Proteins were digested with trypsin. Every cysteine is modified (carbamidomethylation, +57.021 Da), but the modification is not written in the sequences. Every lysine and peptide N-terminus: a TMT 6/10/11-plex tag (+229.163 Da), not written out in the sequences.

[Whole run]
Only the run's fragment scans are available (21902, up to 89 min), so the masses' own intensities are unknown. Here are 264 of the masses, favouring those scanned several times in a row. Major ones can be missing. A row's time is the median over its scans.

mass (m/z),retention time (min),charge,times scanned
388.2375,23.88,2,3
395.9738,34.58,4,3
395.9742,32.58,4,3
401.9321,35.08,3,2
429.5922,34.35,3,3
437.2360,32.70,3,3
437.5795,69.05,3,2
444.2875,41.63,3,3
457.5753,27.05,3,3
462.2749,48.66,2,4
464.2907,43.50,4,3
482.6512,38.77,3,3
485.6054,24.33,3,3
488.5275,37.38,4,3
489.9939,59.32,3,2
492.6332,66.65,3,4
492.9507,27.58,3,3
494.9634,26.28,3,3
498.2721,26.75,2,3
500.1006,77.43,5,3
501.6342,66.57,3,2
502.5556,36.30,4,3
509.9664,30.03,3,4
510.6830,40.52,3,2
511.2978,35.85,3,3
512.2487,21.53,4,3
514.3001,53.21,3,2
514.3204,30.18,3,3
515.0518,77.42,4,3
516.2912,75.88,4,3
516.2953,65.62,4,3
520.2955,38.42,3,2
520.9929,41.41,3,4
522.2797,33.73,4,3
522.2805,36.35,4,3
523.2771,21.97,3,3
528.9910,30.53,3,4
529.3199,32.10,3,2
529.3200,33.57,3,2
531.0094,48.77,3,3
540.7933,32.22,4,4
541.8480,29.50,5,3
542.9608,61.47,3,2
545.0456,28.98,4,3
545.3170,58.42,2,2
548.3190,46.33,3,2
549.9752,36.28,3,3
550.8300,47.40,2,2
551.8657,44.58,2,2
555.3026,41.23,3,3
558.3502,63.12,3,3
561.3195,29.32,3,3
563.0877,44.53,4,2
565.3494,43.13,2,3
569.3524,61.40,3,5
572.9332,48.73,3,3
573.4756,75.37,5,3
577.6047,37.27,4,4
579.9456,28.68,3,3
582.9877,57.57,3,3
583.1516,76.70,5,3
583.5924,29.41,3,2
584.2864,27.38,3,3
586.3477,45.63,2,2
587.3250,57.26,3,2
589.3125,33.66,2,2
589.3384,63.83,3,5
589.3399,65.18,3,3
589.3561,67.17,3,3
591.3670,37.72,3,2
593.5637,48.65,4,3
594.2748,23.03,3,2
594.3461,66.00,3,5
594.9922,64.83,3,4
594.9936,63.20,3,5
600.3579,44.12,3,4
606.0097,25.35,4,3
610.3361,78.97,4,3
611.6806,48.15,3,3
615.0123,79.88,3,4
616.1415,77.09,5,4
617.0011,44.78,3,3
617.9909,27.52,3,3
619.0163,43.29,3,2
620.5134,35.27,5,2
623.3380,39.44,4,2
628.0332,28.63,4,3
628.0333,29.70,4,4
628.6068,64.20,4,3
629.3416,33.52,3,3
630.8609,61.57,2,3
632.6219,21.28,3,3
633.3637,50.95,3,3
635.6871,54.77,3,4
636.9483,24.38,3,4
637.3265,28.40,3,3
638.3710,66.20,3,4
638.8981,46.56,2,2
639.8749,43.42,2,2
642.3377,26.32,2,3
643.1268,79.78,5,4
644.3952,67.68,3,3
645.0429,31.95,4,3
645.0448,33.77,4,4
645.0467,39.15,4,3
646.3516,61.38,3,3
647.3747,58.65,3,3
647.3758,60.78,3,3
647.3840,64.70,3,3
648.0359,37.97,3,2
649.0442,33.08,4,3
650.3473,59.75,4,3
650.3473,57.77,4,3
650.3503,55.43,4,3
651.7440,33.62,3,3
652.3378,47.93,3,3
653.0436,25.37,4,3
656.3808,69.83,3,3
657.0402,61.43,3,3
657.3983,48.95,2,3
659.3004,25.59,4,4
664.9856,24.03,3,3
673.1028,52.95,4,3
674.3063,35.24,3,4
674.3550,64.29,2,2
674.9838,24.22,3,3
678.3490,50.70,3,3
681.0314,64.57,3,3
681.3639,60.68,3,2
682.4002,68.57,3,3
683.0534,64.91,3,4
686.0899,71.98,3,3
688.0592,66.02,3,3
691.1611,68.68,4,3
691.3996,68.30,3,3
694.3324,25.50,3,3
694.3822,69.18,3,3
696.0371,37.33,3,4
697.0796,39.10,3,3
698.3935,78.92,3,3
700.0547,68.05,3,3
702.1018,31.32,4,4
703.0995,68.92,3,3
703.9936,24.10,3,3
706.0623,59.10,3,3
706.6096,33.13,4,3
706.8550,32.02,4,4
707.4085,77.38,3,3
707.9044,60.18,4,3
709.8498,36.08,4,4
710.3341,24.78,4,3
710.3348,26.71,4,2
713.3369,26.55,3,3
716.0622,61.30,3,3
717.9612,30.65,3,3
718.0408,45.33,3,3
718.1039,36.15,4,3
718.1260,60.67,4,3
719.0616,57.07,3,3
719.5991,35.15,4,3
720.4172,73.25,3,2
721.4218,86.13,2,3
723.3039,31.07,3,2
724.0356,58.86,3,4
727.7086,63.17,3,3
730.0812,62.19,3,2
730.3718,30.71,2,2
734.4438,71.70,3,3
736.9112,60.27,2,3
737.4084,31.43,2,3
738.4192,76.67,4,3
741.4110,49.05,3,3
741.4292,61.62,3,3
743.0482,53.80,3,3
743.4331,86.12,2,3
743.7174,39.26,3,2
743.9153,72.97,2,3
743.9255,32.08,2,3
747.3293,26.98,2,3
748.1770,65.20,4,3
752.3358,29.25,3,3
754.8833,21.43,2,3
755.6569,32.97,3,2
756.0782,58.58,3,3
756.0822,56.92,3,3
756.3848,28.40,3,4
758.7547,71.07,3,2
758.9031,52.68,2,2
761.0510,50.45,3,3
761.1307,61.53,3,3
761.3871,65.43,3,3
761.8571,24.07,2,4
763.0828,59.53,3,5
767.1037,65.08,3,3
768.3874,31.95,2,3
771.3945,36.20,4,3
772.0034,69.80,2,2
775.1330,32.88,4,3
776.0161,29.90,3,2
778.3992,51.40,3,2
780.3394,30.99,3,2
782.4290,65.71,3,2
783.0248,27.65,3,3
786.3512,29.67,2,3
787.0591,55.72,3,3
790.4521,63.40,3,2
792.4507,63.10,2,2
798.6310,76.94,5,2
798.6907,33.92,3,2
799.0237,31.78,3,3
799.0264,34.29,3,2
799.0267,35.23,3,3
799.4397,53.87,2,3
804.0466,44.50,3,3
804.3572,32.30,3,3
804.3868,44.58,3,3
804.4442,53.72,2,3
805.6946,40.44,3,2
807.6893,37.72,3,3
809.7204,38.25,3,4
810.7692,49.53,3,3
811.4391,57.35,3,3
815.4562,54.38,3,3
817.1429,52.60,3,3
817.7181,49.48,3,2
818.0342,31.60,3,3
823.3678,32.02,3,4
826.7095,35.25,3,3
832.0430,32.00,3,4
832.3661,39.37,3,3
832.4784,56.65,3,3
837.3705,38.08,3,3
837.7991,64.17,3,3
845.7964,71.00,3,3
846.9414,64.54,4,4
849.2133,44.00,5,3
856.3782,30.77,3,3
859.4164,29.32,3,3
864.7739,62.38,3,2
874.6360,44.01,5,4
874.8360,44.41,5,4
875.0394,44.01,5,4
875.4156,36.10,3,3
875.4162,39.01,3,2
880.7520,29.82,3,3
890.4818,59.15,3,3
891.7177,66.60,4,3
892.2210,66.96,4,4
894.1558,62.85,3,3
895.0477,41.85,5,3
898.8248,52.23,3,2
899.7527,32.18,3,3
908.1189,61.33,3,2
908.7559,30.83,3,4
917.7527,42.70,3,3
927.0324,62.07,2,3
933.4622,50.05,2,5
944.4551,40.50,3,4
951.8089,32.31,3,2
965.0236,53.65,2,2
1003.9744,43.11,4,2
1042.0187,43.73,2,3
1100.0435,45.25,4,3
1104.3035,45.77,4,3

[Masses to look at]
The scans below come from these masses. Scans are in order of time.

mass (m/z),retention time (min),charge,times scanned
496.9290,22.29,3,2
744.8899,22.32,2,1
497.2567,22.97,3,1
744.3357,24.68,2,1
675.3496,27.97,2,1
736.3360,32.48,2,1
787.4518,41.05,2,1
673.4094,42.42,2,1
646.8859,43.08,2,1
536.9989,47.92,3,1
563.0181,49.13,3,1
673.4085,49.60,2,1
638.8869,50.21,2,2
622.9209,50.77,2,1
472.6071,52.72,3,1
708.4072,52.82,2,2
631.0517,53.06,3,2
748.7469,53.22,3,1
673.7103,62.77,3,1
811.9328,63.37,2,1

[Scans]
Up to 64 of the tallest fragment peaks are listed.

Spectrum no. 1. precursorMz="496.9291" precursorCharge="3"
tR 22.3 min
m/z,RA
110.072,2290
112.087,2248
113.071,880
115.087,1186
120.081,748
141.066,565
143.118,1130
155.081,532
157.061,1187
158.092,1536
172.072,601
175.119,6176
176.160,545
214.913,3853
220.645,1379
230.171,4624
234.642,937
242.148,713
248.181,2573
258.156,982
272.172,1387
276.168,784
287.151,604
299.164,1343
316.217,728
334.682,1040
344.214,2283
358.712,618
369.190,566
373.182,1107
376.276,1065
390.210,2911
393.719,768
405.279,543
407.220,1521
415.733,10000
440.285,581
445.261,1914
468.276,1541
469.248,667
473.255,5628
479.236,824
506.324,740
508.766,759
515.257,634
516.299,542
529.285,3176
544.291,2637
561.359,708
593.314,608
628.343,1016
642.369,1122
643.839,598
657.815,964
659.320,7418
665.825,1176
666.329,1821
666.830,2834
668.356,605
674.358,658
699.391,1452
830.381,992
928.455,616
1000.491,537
Matches:
- NEADNGLRNTR: confident, 99%
Ion assignments: y7(2+) (415.733); b4 (659.320); y1 (175.119); b2 (473.255); whole tag (230.171); y4-NH3 (529.285); y3 (390.210); b3 (544.291); b1 (344.214); Imm-R-NH3 (112.087); a2 (445.261); y1-NH3 (158.092); y7-NH3(2+) (407.220); y6-NH3 (699.391); y5-NH3 (642.369); y3-NH3 (373.182); b6 (830.381); y2-H2O (258.156); y2 (276.168); y9(2+) (508.766); a1 (316.217); y6(2+) (358.712); y8-NH3 (928.455); int. NG (172.072); a3 (516.299)

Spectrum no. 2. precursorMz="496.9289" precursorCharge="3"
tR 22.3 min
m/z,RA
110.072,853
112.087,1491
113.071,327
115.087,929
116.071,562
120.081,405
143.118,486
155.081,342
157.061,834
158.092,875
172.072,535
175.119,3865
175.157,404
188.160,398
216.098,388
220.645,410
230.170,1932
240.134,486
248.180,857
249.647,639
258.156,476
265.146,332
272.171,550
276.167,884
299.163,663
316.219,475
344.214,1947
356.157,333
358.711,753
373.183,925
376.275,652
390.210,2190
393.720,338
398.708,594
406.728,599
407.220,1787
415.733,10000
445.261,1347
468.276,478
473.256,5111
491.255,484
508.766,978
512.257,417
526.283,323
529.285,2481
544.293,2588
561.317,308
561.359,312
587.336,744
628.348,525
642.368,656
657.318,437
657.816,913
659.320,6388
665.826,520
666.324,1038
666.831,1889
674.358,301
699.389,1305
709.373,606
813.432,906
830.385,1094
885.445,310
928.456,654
The same precursor as scan 1 and at about the same time. Recurring here: that scan's b4, b6, y1, y2, y3, y6(2+), y7(2+) and y9(2+).
Matches:
- NEADNGLRNTR: confident, 99%
Ion assignments: y7(2+) (415.733); b4 (659.320); b2 (473.256); y1 (175.119); b3 (544.293); y4-NH3 (529.285); y3 (390.210); b1 (344.214); whole tag (230.170); y7-NH3(2+) (407.220); Imm-R-NH3 (112.087); a2 (445.261); y6-NH3 (699.389); b6 (830.385); y9(2+) (508.766); y3-NH3 (373.183); y7-NH3 (813.432); y2 (276.167); y1-NH3 (158.092); y6(2+) (358.711); y5-NH3 (642.368); y8-NH3 (928.456); y7-H2O(2+) (406.728); int. NG (172.072); parent-NH3(3+) (491.255); y2-H2O (258.156); a1 (316.219); int. NT (216.098); y4-NH3(2+) (265.146); b3-H2O (526.283)

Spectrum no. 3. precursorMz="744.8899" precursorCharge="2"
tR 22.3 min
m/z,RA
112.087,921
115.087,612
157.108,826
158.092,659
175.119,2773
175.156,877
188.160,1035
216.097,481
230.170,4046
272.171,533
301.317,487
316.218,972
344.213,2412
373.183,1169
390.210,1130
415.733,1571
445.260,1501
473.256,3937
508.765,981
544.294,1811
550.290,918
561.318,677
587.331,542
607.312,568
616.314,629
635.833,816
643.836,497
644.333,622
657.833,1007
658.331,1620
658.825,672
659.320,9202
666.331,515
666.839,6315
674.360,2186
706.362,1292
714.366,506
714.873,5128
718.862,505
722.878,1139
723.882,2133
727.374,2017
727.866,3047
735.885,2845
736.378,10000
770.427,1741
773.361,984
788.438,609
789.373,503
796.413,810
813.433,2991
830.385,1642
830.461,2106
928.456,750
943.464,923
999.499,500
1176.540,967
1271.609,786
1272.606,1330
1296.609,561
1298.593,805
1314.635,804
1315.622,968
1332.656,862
The same neutral mass as scan 1, at another charge and at about the same time. Shared peaks include that scan's b2, b3, b4, b6, y1, y3, y7(2+) and y9(2+).
Matches:
- NEADNGLRNTR: confident, 99%
Ion assignments: parent-NH3(2+) (736.378); b4 (659.320); whole tag (230.170); b2 (473.256); y7-NH3 (813.433); parent-H2O(2+) (735.885); y1 (175.119); b1 (344.213); y7 (830.461); b3 (544.294); b6 (830.385); b10(2+) M+1 (658.331); y7(2+) (415.733); a2 (445.260); y3-NH3 (373.183); y3 (390.210); b10(2+) (657.833); b5 (773.361); y9(2+) (508.765); a1 (316.218); b7 (943.464); Imm-R-NH3 (112.087); b8(2+) (550.290); y1-H2O (157.108); y8-NH3 (928.456); y1-NH3 (158.092); b9(2+) (607.312); y9-NH3 (999.499); int. NT (216.097)

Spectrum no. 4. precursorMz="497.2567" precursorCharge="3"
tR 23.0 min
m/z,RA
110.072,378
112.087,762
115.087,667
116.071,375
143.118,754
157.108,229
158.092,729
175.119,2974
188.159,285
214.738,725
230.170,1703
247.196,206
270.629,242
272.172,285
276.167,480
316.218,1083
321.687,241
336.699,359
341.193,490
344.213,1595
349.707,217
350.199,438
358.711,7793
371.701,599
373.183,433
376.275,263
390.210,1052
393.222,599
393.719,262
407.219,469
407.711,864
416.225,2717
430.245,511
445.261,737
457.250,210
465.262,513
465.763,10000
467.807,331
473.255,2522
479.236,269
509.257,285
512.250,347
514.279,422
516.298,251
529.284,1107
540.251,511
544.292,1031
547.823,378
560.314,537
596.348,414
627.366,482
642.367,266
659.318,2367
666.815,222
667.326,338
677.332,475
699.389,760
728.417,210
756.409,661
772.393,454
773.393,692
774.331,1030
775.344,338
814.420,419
Compared with scan 1, the neutral mass is about 0.98 Da heavier. Recurring here: that scan's b1, b2, b3, b4, y1, y2, y3 and y6(2+). Shifted by that mass, divided by the ion's charge: that scan's y7(2+) to 416.225, y9(2+) to 509.257.
Matches:
- NEADN[Deamidated]GLRNTR: confident, 99%
Ion assignments: y6(2+) (358.711); y1 (175.119); y7(2+) (416.225); b2 (473.255); b4 (659.318); whole tag (230.170); b1 (344.213); y4-NH3 (529.284); a1 (316.218); y3 (390.210); b3 (544.292); y7-NH3(2+) (407.711); Imm-R-NH3 (112.087); y6-NH3 (699.389); a2 (445.261); y1-NH3 (158.092); y2 (276.167); y7-H2O(2+) (407.219); y6-NH3(2+) (350.199); y3-NH3 (373.183); y7-NH3 (814.420); y9(2+) (509.257); y5-NH3 (642.367); a3 (516.298); y5-NH3(2+) (321.687); y1-H2O (157.108); y6-H2O(2+) (349.707)

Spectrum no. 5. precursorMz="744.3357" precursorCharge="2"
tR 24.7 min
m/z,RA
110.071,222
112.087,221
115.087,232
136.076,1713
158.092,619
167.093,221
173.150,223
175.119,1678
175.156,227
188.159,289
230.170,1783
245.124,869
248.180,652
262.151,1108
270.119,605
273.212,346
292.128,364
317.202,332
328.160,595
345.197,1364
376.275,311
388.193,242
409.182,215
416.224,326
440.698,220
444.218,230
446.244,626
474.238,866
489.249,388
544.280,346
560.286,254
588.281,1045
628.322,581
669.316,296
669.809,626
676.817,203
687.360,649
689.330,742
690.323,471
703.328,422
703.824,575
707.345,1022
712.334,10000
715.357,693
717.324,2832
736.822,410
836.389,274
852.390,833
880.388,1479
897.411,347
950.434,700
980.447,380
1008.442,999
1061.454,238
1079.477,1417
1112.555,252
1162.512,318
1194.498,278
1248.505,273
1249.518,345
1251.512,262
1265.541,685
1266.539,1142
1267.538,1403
Matches:
- DENEYQAM[Oxidation]SR: confident, 99%
Ion assignments: parent-CH4SO(2+) (712.334); b4 (717.324); whole tag (230.170); Imm-Y (136.076); y1 (175.119); b5 (880.388); b7 (1079.477); b1 (345.197); y2 (262.151); b3 (588.281); y6-CH4SO (707.345); b6 (1008.442); y2-NH3 (245.124); b2 (474.238); a5 (852.390); a4 (689.330); y8-CH4SO (950.434); a2 (446.244); y1-NH3 (158.092); a6 (980.447); y5-CH4SO (544.280); a1 (317.202); y4-CH4SO (416.224); b8-CH4SO (1162.512); y7-CH4SO (836.389); a3 (560.286); Imm-R-NH3 (112.087); y3 (409.182)

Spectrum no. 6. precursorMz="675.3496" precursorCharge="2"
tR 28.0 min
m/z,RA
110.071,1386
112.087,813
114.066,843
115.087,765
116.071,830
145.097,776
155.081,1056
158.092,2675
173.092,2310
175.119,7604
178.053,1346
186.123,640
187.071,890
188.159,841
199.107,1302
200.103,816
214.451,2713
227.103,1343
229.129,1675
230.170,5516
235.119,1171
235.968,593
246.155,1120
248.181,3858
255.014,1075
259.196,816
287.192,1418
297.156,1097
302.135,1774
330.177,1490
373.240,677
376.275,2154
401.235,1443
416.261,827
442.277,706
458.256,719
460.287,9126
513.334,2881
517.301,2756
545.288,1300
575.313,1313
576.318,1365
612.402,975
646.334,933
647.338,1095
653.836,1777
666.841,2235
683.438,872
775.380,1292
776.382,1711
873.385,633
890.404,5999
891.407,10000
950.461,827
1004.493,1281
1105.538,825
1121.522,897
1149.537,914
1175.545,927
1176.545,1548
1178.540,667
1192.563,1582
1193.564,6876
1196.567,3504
Matches:
- GNGSTEDLTAR: confident, 99%
Ion assignments: y4 (460.287); y1 (175.119); b7 (890.404); whole tag (230.170); y1-NH3 (158.092); y2-NH3 (229.129); y3-NH3 (330.177); b2 (401.235); b1 (287.192); y5 (575.313); b4 (545.288); b6 (775.380); y2 (246.155); b5 (646.334); a1 (259.196); Imm-R-NH3 (112.087); b3 (458.256); y4-H2O (442.277); a2 (373.240); b7-NH3 (873.385)

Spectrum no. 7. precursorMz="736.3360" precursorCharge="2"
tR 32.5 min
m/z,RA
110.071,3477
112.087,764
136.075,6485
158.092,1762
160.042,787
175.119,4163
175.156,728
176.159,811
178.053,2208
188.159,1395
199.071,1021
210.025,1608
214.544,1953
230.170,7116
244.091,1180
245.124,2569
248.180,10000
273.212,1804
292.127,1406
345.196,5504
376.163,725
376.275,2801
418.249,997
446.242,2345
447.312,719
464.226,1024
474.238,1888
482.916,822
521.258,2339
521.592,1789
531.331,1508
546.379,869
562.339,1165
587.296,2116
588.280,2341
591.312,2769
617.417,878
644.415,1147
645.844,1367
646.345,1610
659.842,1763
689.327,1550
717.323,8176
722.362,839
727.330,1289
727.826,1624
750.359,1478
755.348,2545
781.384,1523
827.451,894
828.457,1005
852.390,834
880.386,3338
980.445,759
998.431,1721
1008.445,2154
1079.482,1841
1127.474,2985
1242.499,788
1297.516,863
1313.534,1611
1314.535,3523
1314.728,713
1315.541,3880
Against scan 5, this peptide measures about 16.00 Da lighter. Shared peaks include scan 5's b1, b2, b3, b4, b5, b6, b7 and y1.
Matches:
- DENEYQAMSR: confident, 99%
Ion assignments: b4 (717.323); whole tag (230.170); Imm-Y (136.075); b1 (345.196); y1 (175.119); b5 (880.386); y9 (1127.474); y2-NH3 (245.124); y6 (755.348); a2 (446.242); b3 (588.280); b6 (1008.445); b2 (474.238); b7 (1079.482); y1-NH3 (158.092); y8 (998.431); parent-NH3(2+) (727.826); a4 (689.327); int. YQ (292.127); parent-H2O(2+) (727.330); int. EN (244.091); y4 (464.226); a5 (852.390); Imm-R-NH3 (112.087); a6 (980.445); y3-NH3 (376.163)
Likely co-fragmented peptide: STLIHQGEK, 2+, precursor 735.94. Ions: y1 (376.275); b2 (418.249); b3 (531.331); y3 (562.339); b4 (644.415); y5 (827.451)

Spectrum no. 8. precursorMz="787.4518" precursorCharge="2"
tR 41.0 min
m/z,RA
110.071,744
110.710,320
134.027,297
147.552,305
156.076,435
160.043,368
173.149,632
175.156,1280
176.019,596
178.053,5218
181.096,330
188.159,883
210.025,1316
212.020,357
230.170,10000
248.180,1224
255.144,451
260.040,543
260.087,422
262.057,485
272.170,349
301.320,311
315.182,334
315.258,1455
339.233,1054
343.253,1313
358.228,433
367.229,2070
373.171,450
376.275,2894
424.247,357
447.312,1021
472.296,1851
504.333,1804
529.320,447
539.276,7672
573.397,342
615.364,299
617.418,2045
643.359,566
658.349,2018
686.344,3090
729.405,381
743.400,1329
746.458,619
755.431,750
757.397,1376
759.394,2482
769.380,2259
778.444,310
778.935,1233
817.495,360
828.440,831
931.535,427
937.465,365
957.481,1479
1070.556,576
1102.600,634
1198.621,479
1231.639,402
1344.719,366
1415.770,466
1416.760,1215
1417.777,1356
Matches:
- LEGNNAELGAK: confident, 99%
Ion assignments: whole tag (230.170); y1 (376.275); y4 (617.418); b2 (472.296); y3 (504.333); b7 (957.481); a1 (315.258); b5 (757.397); b1 (343.253); parent-NH3(2+) (778.935); y2 (447.312); b6 (828.440); y9 (1102.600); y5 (746.458); b8 (1070.556); b4 (643.359); b10 (1198.621); b3 (529.320); y7 (931.535); y10 (1231.639); a5 (729.405); y6 (817.495); parent-H2O(2+) (778.444); a4 (615.364)

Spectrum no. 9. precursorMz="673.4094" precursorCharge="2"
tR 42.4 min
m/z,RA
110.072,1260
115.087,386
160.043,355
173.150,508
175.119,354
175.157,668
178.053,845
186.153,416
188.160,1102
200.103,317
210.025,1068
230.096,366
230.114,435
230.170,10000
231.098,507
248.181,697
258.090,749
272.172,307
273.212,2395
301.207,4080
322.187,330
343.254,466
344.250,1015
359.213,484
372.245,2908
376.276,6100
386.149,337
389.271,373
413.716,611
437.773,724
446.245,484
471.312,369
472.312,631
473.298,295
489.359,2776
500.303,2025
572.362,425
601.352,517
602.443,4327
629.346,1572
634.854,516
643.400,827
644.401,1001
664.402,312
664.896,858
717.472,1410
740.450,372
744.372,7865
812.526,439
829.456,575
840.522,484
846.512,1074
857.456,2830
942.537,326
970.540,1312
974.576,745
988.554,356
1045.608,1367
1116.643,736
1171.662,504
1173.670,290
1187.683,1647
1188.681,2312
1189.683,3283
Matches:
- AAQEDILK: confident, 99%
Ion assignments: whole tag (230.170); b5 (744.372); y1 (376.276); y3 (602.443); b1 (301.207); b2 (372.245); b6 (857.456); y2 (489.359); a1 (273.212); b3 (500.303); b4 (629.346); y4 (717.472); y7 (1045.608); b7 (970.540); y5 (846.512); a2 (344.250); parent-NH3(2+) (664.896); y6 (974.576); a3 (472.312); a6 (829.456); a4 (601.352); int. AQ (200.103); parent-H2O(2+) (664.402)

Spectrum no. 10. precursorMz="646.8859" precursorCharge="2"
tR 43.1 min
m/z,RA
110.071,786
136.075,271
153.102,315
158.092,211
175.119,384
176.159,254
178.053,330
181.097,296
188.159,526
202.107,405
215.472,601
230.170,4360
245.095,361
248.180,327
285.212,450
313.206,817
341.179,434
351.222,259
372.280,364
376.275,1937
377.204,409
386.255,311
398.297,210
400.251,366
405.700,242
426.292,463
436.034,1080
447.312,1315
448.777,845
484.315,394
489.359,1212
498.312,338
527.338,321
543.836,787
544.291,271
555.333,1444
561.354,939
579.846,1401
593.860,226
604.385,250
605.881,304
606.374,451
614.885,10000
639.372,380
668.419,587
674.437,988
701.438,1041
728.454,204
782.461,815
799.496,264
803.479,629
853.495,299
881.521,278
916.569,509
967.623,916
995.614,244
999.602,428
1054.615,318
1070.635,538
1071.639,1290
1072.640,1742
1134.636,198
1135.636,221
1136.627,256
Matches:
- M[Oxidation]LELNAK: probable, 90%
Ion assignments: parent-CH4SO(2+) (614.885); whole tag (230.170); y1 (376.275); b3-CH4SO (555.333); y2 (447.312); y4 (674.437); y3 (561.354); b5-CH4SO (782.461); y5 (803.479); b4-CH4SO (668.419); y6 (916.569); b2-CH4SO (426.292); b1 (377.204); b6-CH4SO (853.495)

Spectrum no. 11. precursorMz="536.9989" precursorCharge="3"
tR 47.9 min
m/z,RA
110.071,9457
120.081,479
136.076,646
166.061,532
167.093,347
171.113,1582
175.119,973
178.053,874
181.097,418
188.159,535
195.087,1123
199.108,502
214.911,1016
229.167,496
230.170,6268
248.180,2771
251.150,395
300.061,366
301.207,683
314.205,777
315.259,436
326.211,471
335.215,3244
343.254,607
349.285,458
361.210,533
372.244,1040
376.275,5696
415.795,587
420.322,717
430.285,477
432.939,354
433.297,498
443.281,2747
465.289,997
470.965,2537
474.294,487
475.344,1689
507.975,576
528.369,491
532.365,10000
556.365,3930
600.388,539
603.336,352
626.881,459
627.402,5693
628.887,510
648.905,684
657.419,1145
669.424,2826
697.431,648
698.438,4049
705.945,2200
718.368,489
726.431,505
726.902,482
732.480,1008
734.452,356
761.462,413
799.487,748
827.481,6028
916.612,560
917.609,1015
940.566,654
Matches:
- AAALAAEIHGVK: confident, 99%
Ion assignments: y3 (532.365); Imm-H (110.071); whole tag (230.170); b7 (827.481); y1 (376.275); b5 (627.402); b6 (698.438); b4 (556.365); y4(2+) (335.215); y4 (669.424); b3 (443.281); y2 (475.344); int. HG (195.087); b2 (372.244); a7 (799.487); b1 (301.207); b8 (940.566); a4 (528.369); int. IH (251.150); int. HG-CO (167.093)

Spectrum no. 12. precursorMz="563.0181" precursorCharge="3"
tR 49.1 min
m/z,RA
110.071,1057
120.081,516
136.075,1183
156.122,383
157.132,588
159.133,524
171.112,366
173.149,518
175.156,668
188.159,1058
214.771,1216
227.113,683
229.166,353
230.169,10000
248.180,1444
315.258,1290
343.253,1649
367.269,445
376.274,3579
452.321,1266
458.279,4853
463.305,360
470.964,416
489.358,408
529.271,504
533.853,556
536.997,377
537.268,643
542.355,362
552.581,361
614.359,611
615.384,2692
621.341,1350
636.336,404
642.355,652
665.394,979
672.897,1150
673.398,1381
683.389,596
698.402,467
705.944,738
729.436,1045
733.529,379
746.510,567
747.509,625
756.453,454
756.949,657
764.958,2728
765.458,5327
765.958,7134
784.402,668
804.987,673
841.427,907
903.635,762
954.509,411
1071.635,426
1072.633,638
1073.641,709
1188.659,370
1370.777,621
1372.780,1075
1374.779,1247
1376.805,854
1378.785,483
Matches:
- LDYYGLKK: confident, 99%
Ion assignments: whole tag (230.169); b2 (458.279); y1 (376.274); y6(2+) (615.384); b1 (343.253); y7(2+) M+1 (673.398); b3 (621.341); a1 (315.258); y4(2+) (452.321); Imm-Y (136.075); y7(2+) (672.897); b5 (841.427); y4 (903.635); b4 (784.402); y5(2+) (533.853); y2(2+) (367.269); b6 (954.509); y2 (733.529)

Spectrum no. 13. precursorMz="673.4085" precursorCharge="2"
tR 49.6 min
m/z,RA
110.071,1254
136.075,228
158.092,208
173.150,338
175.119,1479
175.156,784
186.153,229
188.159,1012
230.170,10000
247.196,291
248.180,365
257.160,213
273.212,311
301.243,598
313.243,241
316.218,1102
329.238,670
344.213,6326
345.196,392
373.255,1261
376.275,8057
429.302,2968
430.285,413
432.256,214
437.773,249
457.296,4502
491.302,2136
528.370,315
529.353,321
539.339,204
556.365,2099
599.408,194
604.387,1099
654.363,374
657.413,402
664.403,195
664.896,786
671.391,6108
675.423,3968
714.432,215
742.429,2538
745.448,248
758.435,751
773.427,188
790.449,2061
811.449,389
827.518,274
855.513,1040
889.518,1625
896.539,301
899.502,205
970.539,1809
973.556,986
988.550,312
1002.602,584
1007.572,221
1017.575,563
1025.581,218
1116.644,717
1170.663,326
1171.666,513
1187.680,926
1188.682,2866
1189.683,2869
Matches:
- NIVDAIDK: confident, 99%
Ion assignments: whole tag (230.170); y1 (376.275); b1 (344.213); b4 (671.391); b2 (457.296); y4 (675.423); a2 (429.302); b5 (742.429); y2 (491.302); b3 (556.365); y5 (790.449); b7 (970.539); y6 (889.518); a1 (316.218); y3 (604.387); b6 (855.513); parent-NH3(2+) (664.896); y7 (1002.602); y4-H2O (657.413); b4-NH3 (654.363); a3 (528.370); a6 (827.518); a5 (714.432); b3-NH3 (539.339); parent-H2O(2+) (664.403); y5-NH3 (773.427)

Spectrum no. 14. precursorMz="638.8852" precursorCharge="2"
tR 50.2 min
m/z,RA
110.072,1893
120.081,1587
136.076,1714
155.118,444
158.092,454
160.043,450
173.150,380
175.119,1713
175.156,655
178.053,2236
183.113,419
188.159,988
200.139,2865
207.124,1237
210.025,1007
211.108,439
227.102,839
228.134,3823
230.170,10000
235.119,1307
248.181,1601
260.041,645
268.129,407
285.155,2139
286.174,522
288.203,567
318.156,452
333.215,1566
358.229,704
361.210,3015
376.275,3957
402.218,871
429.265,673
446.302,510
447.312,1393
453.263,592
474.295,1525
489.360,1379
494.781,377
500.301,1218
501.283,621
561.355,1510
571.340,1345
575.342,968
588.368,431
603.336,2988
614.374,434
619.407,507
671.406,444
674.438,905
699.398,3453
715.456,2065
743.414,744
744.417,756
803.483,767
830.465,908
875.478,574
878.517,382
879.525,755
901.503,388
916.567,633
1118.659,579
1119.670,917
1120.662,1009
Relative to scan 10, this peptide measures about 16.00 Da lighter. The peaks in common include that scan's y1, y2, y3, y4, y5 and y6. Moved by the same mass: scan 10's b1 to 361.210.
Matches:
- MLELNAK: probable, 90%
Ion assignments: whole tag (230.170); y1 (376.275); b1 (361.210); b3 (603.336); a1 (333.215); b2 (474.295); y3 (561.355); y2 (447.312); a3 (575.342); b5 (830.465); y4 (674.438); y5 (803.483); y6 (916.567); a2 (446.302); b6 (901.503)

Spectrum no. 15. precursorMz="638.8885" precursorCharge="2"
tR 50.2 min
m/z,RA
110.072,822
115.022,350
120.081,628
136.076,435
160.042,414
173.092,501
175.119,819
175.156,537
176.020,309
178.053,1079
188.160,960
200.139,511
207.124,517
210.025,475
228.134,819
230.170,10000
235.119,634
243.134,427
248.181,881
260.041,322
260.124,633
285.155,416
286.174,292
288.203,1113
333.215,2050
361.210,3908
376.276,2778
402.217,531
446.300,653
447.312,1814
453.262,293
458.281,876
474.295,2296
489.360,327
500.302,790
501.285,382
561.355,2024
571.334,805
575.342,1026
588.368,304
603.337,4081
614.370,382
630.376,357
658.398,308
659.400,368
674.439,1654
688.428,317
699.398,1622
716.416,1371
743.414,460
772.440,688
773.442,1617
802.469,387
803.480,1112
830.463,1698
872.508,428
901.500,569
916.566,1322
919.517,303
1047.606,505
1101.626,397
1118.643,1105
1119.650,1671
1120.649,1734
Same precursor as scan 14 and at about the same time. The peaks in common include that scan's b5, b6, y1, y2, y3, y4, y5 and y6.
Matches:
- MLELNAK: confident, 99%
Ion assignments: whole tag (230.170); b3 (603.337); b1 (361.210); y1 (376.276); b2 (474.295); a1 (333.215); y3 (561.355); y2 (447.312); b5 (830.463); y4 (674.439); b4 (716.416); y6 (916.566); y5 (803.480); a3 (575.342); int. LN (228.134); a2 (446.300); b6 (901.500); int. LN-CO (200.139); int. LE (243.134); a5 (802.469); parent-NH3(2+) (630.376); a4 (688.428)

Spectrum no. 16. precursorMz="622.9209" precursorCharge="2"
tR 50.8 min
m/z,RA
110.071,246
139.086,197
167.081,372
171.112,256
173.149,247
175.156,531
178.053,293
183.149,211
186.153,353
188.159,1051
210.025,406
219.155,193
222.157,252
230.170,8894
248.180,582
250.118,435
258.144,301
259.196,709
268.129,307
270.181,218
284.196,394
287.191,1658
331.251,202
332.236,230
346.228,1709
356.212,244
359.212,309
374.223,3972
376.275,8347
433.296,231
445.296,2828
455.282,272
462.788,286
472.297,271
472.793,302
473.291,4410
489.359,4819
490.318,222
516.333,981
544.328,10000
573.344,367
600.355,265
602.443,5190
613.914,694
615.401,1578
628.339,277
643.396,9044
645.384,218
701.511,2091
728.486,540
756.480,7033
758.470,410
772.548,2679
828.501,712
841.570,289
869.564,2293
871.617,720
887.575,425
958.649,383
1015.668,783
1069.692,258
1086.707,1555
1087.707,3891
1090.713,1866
Matches:
- GSVAVLIK: confident, 99%
Ion assignments: b4 (544.328); b5 (643.396); whole tag (230.170); y1 (376.275); b6 (756.480); y3 (602.443); y2 (489.359); b3 (473.291); b2 (374.223); a3 (445.296); y5 (772.548); b7 (869.564); y4 (701.511); a2 (346.228); b1 (287.191); a5 (615.401); a4 (516.333); y6 (871.617); a1 (259.196); parent-H2O(2+) (613.914); a6 (728.486); int. AVL (284.196); y7 (958.649); int. SVA (258.144); a7 (841.570); b3-H2O (455.282); int. VA (171.112); b2-H2O (356.212); int. VAV (270.181)

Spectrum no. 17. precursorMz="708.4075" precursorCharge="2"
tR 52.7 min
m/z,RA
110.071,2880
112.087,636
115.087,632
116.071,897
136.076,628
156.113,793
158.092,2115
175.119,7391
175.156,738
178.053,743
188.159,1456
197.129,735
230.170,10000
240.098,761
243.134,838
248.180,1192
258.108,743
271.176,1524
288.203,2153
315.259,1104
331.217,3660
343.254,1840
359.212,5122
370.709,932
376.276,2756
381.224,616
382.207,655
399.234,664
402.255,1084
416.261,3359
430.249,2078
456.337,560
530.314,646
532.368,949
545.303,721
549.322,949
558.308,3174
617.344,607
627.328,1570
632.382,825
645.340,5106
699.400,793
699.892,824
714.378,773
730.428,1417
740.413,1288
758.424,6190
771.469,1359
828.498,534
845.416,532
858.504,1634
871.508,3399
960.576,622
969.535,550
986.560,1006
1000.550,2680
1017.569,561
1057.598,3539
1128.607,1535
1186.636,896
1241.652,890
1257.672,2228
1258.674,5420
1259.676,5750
Matches:
- EAQSLLEQIR: confident, 99%
Ion assignments: whole tag (230.170); y1 (175.119); b5 (758.424); b1 (359.212); b4 (645.340); a1 (331.217); y9 (1057.598); b6 (871.508); y3 (416.261); b3 (558.308); b7 (1000.550); y2 (288.203); y1-NH3 (158.092); b2 (430.249); y7 (858.504); b4-H2O (627.328); b8 (1128.607); y2-NH3 (271.176); a5 (730.428); y6 (771.469); b5-H2O (740.413); a2 (402.255); y8 (986.560); int. LE (243.134); parent-NH3(2+) (699.892); parent-H2O(2+) (699.400); int. EQ-H2O (240.098); int. EQ (258.108); y4 (545.303); y3-NH3 (399.234); a3 (530.314); Imm-R-NH3 (112.087); a4 (617.344); y8-NH3 (969.535)

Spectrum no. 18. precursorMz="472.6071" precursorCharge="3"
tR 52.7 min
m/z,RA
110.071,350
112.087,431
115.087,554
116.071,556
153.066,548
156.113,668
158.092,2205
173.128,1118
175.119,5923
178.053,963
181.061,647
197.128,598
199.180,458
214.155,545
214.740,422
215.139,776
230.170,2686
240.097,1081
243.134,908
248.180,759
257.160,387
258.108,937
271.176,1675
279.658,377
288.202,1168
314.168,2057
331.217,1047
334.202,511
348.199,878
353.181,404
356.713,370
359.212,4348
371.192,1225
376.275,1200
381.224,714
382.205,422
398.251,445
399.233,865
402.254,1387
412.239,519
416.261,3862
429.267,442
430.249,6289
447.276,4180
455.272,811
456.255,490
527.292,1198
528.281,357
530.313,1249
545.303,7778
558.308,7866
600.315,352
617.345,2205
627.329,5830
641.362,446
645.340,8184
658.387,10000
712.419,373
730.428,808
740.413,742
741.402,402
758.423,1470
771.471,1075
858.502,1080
The same neutral mass as scan 17, in a different charge state and at about the same time. Shared peaks include scan 17's b4, b5, y1, y2, y3, y4, y6 and y7.
Matches:
- EAQSLLEQIR: confident, 99%
Ion assignments: y5 (658.387); b4 (645.340); b3 (558.308); y4 (545.303); b2 (430.249); y1 (175.119); b4-H2O (627.329); b1 (359.212); y3 (416.261); whole tag (230.170); y1-NH3 (158.092); a4 (617.345); y2-NH3 (271.176); b5 (758.423); a2 (402.254); a3 (530.313); int. LEQ (371.192); y4-H2O (527.292); y2 (288.202); int. EQ-H2O (240.097); y7 (858.502); y6 (771.471); a1 (331.217); int. EQ (258.108); int. LE (243.134); y3-NH3 (399.233); a5 (730.428); int. LE-CO (215.139); b5-H2O (740.413); b2-H2O (412.239); y5-NH3 (641.362); y3-H2O (398.251); Imm-R-NH3 (112.087); int. LEQ-H2O (353.181); b5-NH3 (741.402); y4-NH3 (528.281)

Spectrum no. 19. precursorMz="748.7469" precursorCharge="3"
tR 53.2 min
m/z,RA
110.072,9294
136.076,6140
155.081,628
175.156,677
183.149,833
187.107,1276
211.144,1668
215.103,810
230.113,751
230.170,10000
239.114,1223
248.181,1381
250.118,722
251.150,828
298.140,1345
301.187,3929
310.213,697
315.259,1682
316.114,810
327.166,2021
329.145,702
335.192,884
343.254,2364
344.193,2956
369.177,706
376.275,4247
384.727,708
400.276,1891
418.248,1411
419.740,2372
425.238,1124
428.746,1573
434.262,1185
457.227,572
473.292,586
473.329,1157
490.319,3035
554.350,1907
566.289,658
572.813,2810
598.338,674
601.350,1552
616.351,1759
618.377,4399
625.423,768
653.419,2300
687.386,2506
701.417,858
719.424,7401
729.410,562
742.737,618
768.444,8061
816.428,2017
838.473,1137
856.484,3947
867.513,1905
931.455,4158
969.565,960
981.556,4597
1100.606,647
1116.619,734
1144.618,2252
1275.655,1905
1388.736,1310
Matches:
- LGPGVDVNYMLHTQNK: confident, 99%
Ion assignments: whole tag (230.170); Imm-H (110.072); b6 (768.444); y4 (719.424); Imm-Y (136.076); b8 (981.556); y3 (618.377); y1 (376.275); y5 (856.484); y2 (490.319); y5-H2O(2+) (419.740); b1 (343.254); b5 (653.419); b9 (1144.618); b4 (554.350); b7 (867.513); b10 (1275.655); b2 (400.276); a1 (315.259); y5(2+) (428.746); y3-NH3 (601.350); b11 (1388.736); int. VD-CO (187.107); int. HT (239.114); y5-H2O (838.473); y6 (969.565); y4-H2O (701.417); int. LH (251.150); int. VD (215.103); a5 (625.423); int. TQ (230.113); a9 (1116.619); int. PGVD (369.177); int. DVN (329.145); y7 (1100.606); int. GP (155.081); parent-H2O(3+) (742.737); y2-NH3 (473.292)

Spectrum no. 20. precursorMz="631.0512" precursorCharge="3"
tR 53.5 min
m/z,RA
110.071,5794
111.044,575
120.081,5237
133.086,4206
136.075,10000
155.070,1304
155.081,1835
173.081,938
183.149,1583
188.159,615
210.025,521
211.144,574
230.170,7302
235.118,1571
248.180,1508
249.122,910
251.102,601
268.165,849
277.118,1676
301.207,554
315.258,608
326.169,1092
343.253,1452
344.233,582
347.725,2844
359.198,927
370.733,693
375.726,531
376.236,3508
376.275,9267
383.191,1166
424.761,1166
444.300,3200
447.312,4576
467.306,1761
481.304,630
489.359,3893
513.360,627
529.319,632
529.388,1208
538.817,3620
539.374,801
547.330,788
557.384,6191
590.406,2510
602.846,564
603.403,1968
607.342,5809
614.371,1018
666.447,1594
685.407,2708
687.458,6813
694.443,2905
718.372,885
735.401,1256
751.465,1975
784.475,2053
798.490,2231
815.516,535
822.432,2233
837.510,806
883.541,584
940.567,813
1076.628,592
Matches:
- ITLHGPLDQPTLK: confident, 99%
Ion assignments: y1 (376.275); whole tag (230.170); y4 (687.458); b3 (557.384); Imm-H (110.071); y2 (489.359); b8(2+) (538.817); b5(2+) (376.236); b2 (444.300); b4 (694.443); b4(2+) (347.725); y3 (590.406); y5-NH3 (798.490); b5 (751.465); int. GP (155.081); a4 (666.447); int. PL-CO (183.149); b1 (343.253); a3 (529.388); int. GPLD (383.191); b6(2+) (424.761); int. PLD (326.169); int. GPL (268.165); b3-H2O (539.374); b7(2+) (481.304); a1 (315.258); b8 (1076.628); y4(2+) (344.233); int. PL (211.144); b9(2+) (602.846); y5 (815.516)

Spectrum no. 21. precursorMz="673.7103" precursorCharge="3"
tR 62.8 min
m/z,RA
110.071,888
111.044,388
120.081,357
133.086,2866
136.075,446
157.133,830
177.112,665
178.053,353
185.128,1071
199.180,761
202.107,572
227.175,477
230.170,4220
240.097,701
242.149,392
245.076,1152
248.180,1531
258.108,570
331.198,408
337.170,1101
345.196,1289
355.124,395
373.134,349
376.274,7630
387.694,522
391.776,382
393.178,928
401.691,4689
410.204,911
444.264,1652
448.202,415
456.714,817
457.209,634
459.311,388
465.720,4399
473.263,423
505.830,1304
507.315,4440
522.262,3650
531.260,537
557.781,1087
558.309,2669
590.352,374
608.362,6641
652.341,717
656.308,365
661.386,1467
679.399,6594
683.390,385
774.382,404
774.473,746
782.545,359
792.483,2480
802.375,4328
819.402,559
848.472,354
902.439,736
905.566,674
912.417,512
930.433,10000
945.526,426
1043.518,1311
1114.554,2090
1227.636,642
Matches:
- DVNDEQLALIATMK: confident, 99%
Ion assignments: b6 (930.433); y1 (376.274); y3 (608.362); y4 (679.399); y2 (507.315); b5 (802.375); whole tag (230.170); b3 (558.309); y5 (792.483); b8 (1114.554); b2 (444.264); y4-H2O (661.386); b7 (1043.518); b1 (345.196); int. DE (245.076); int. LA (185.128); int. LA-CO (157.133); int. LI-CO (199.180); y5-H2O (774.473); a6 (902.439); int. EQ-H2O (240.097); y6 (905.566); b9 (1227.636); int. EQ (258.108); b6-H2O (912.417); int. LI (227.175); y4-H2O(2+) (331.198); a5 (774.382); int. DEQ-H2O (355.124); int. QL (242.149); y3-H2O (590.352); b4-NH3 (656.308); int. DEQ (373.134)

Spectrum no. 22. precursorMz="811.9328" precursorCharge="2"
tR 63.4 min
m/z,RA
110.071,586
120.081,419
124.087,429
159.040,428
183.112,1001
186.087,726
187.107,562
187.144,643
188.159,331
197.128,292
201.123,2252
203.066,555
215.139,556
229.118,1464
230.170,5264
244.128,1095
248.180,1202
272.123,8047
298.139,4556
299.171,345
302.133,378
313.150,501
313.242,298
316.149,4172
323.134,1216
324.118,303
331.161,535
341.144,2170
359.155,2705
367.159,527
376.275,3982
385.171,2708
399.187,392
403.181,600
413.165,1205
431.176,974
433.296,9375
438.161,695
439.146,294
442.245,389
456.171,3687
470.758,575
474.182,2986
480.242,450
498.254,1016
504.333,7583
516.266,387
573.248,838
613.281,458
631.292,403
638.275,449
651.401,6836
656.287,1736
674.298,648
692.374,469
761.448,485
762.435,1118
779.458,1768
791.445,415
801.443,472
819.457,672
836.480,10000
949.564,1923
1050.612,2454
Matches: unknown

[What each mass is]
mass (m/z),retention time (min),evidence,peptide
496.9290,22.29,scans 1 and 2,NEADNGLRNTR
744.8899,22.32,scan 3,NEADNGLRNTR
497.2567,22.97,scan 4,NEADN[Deamidated]GLRNTR
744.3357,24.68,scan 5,DENEYQAM[Oxidation]SR
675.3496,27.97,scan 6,GNGSTEDLTAR
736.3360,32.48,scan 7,DENEYQAMSR
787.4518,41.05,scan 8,LEGNNAELGAK
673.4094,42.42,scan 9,AAQEDILK
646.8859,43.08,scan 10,M[Oxidation]LELNAK
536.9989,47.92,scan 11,AAALAAEIHGVK
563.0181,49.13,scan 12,LDYYGLKK
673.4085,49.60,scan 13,NIVDAIDK
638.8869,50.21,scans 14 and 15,MLELNAK
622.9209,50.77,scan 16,GSVAVLIK
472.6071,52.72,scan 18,EAQSLLEQIR
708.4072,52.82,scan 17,EAQSLLEQIR
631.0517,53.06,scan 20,ITLHGPLDQPTLK
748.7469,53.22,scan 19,LGPGVDVNYMLHTQNK
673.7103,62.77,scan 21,DVNDEQLALIATMK
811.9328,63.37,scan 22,no label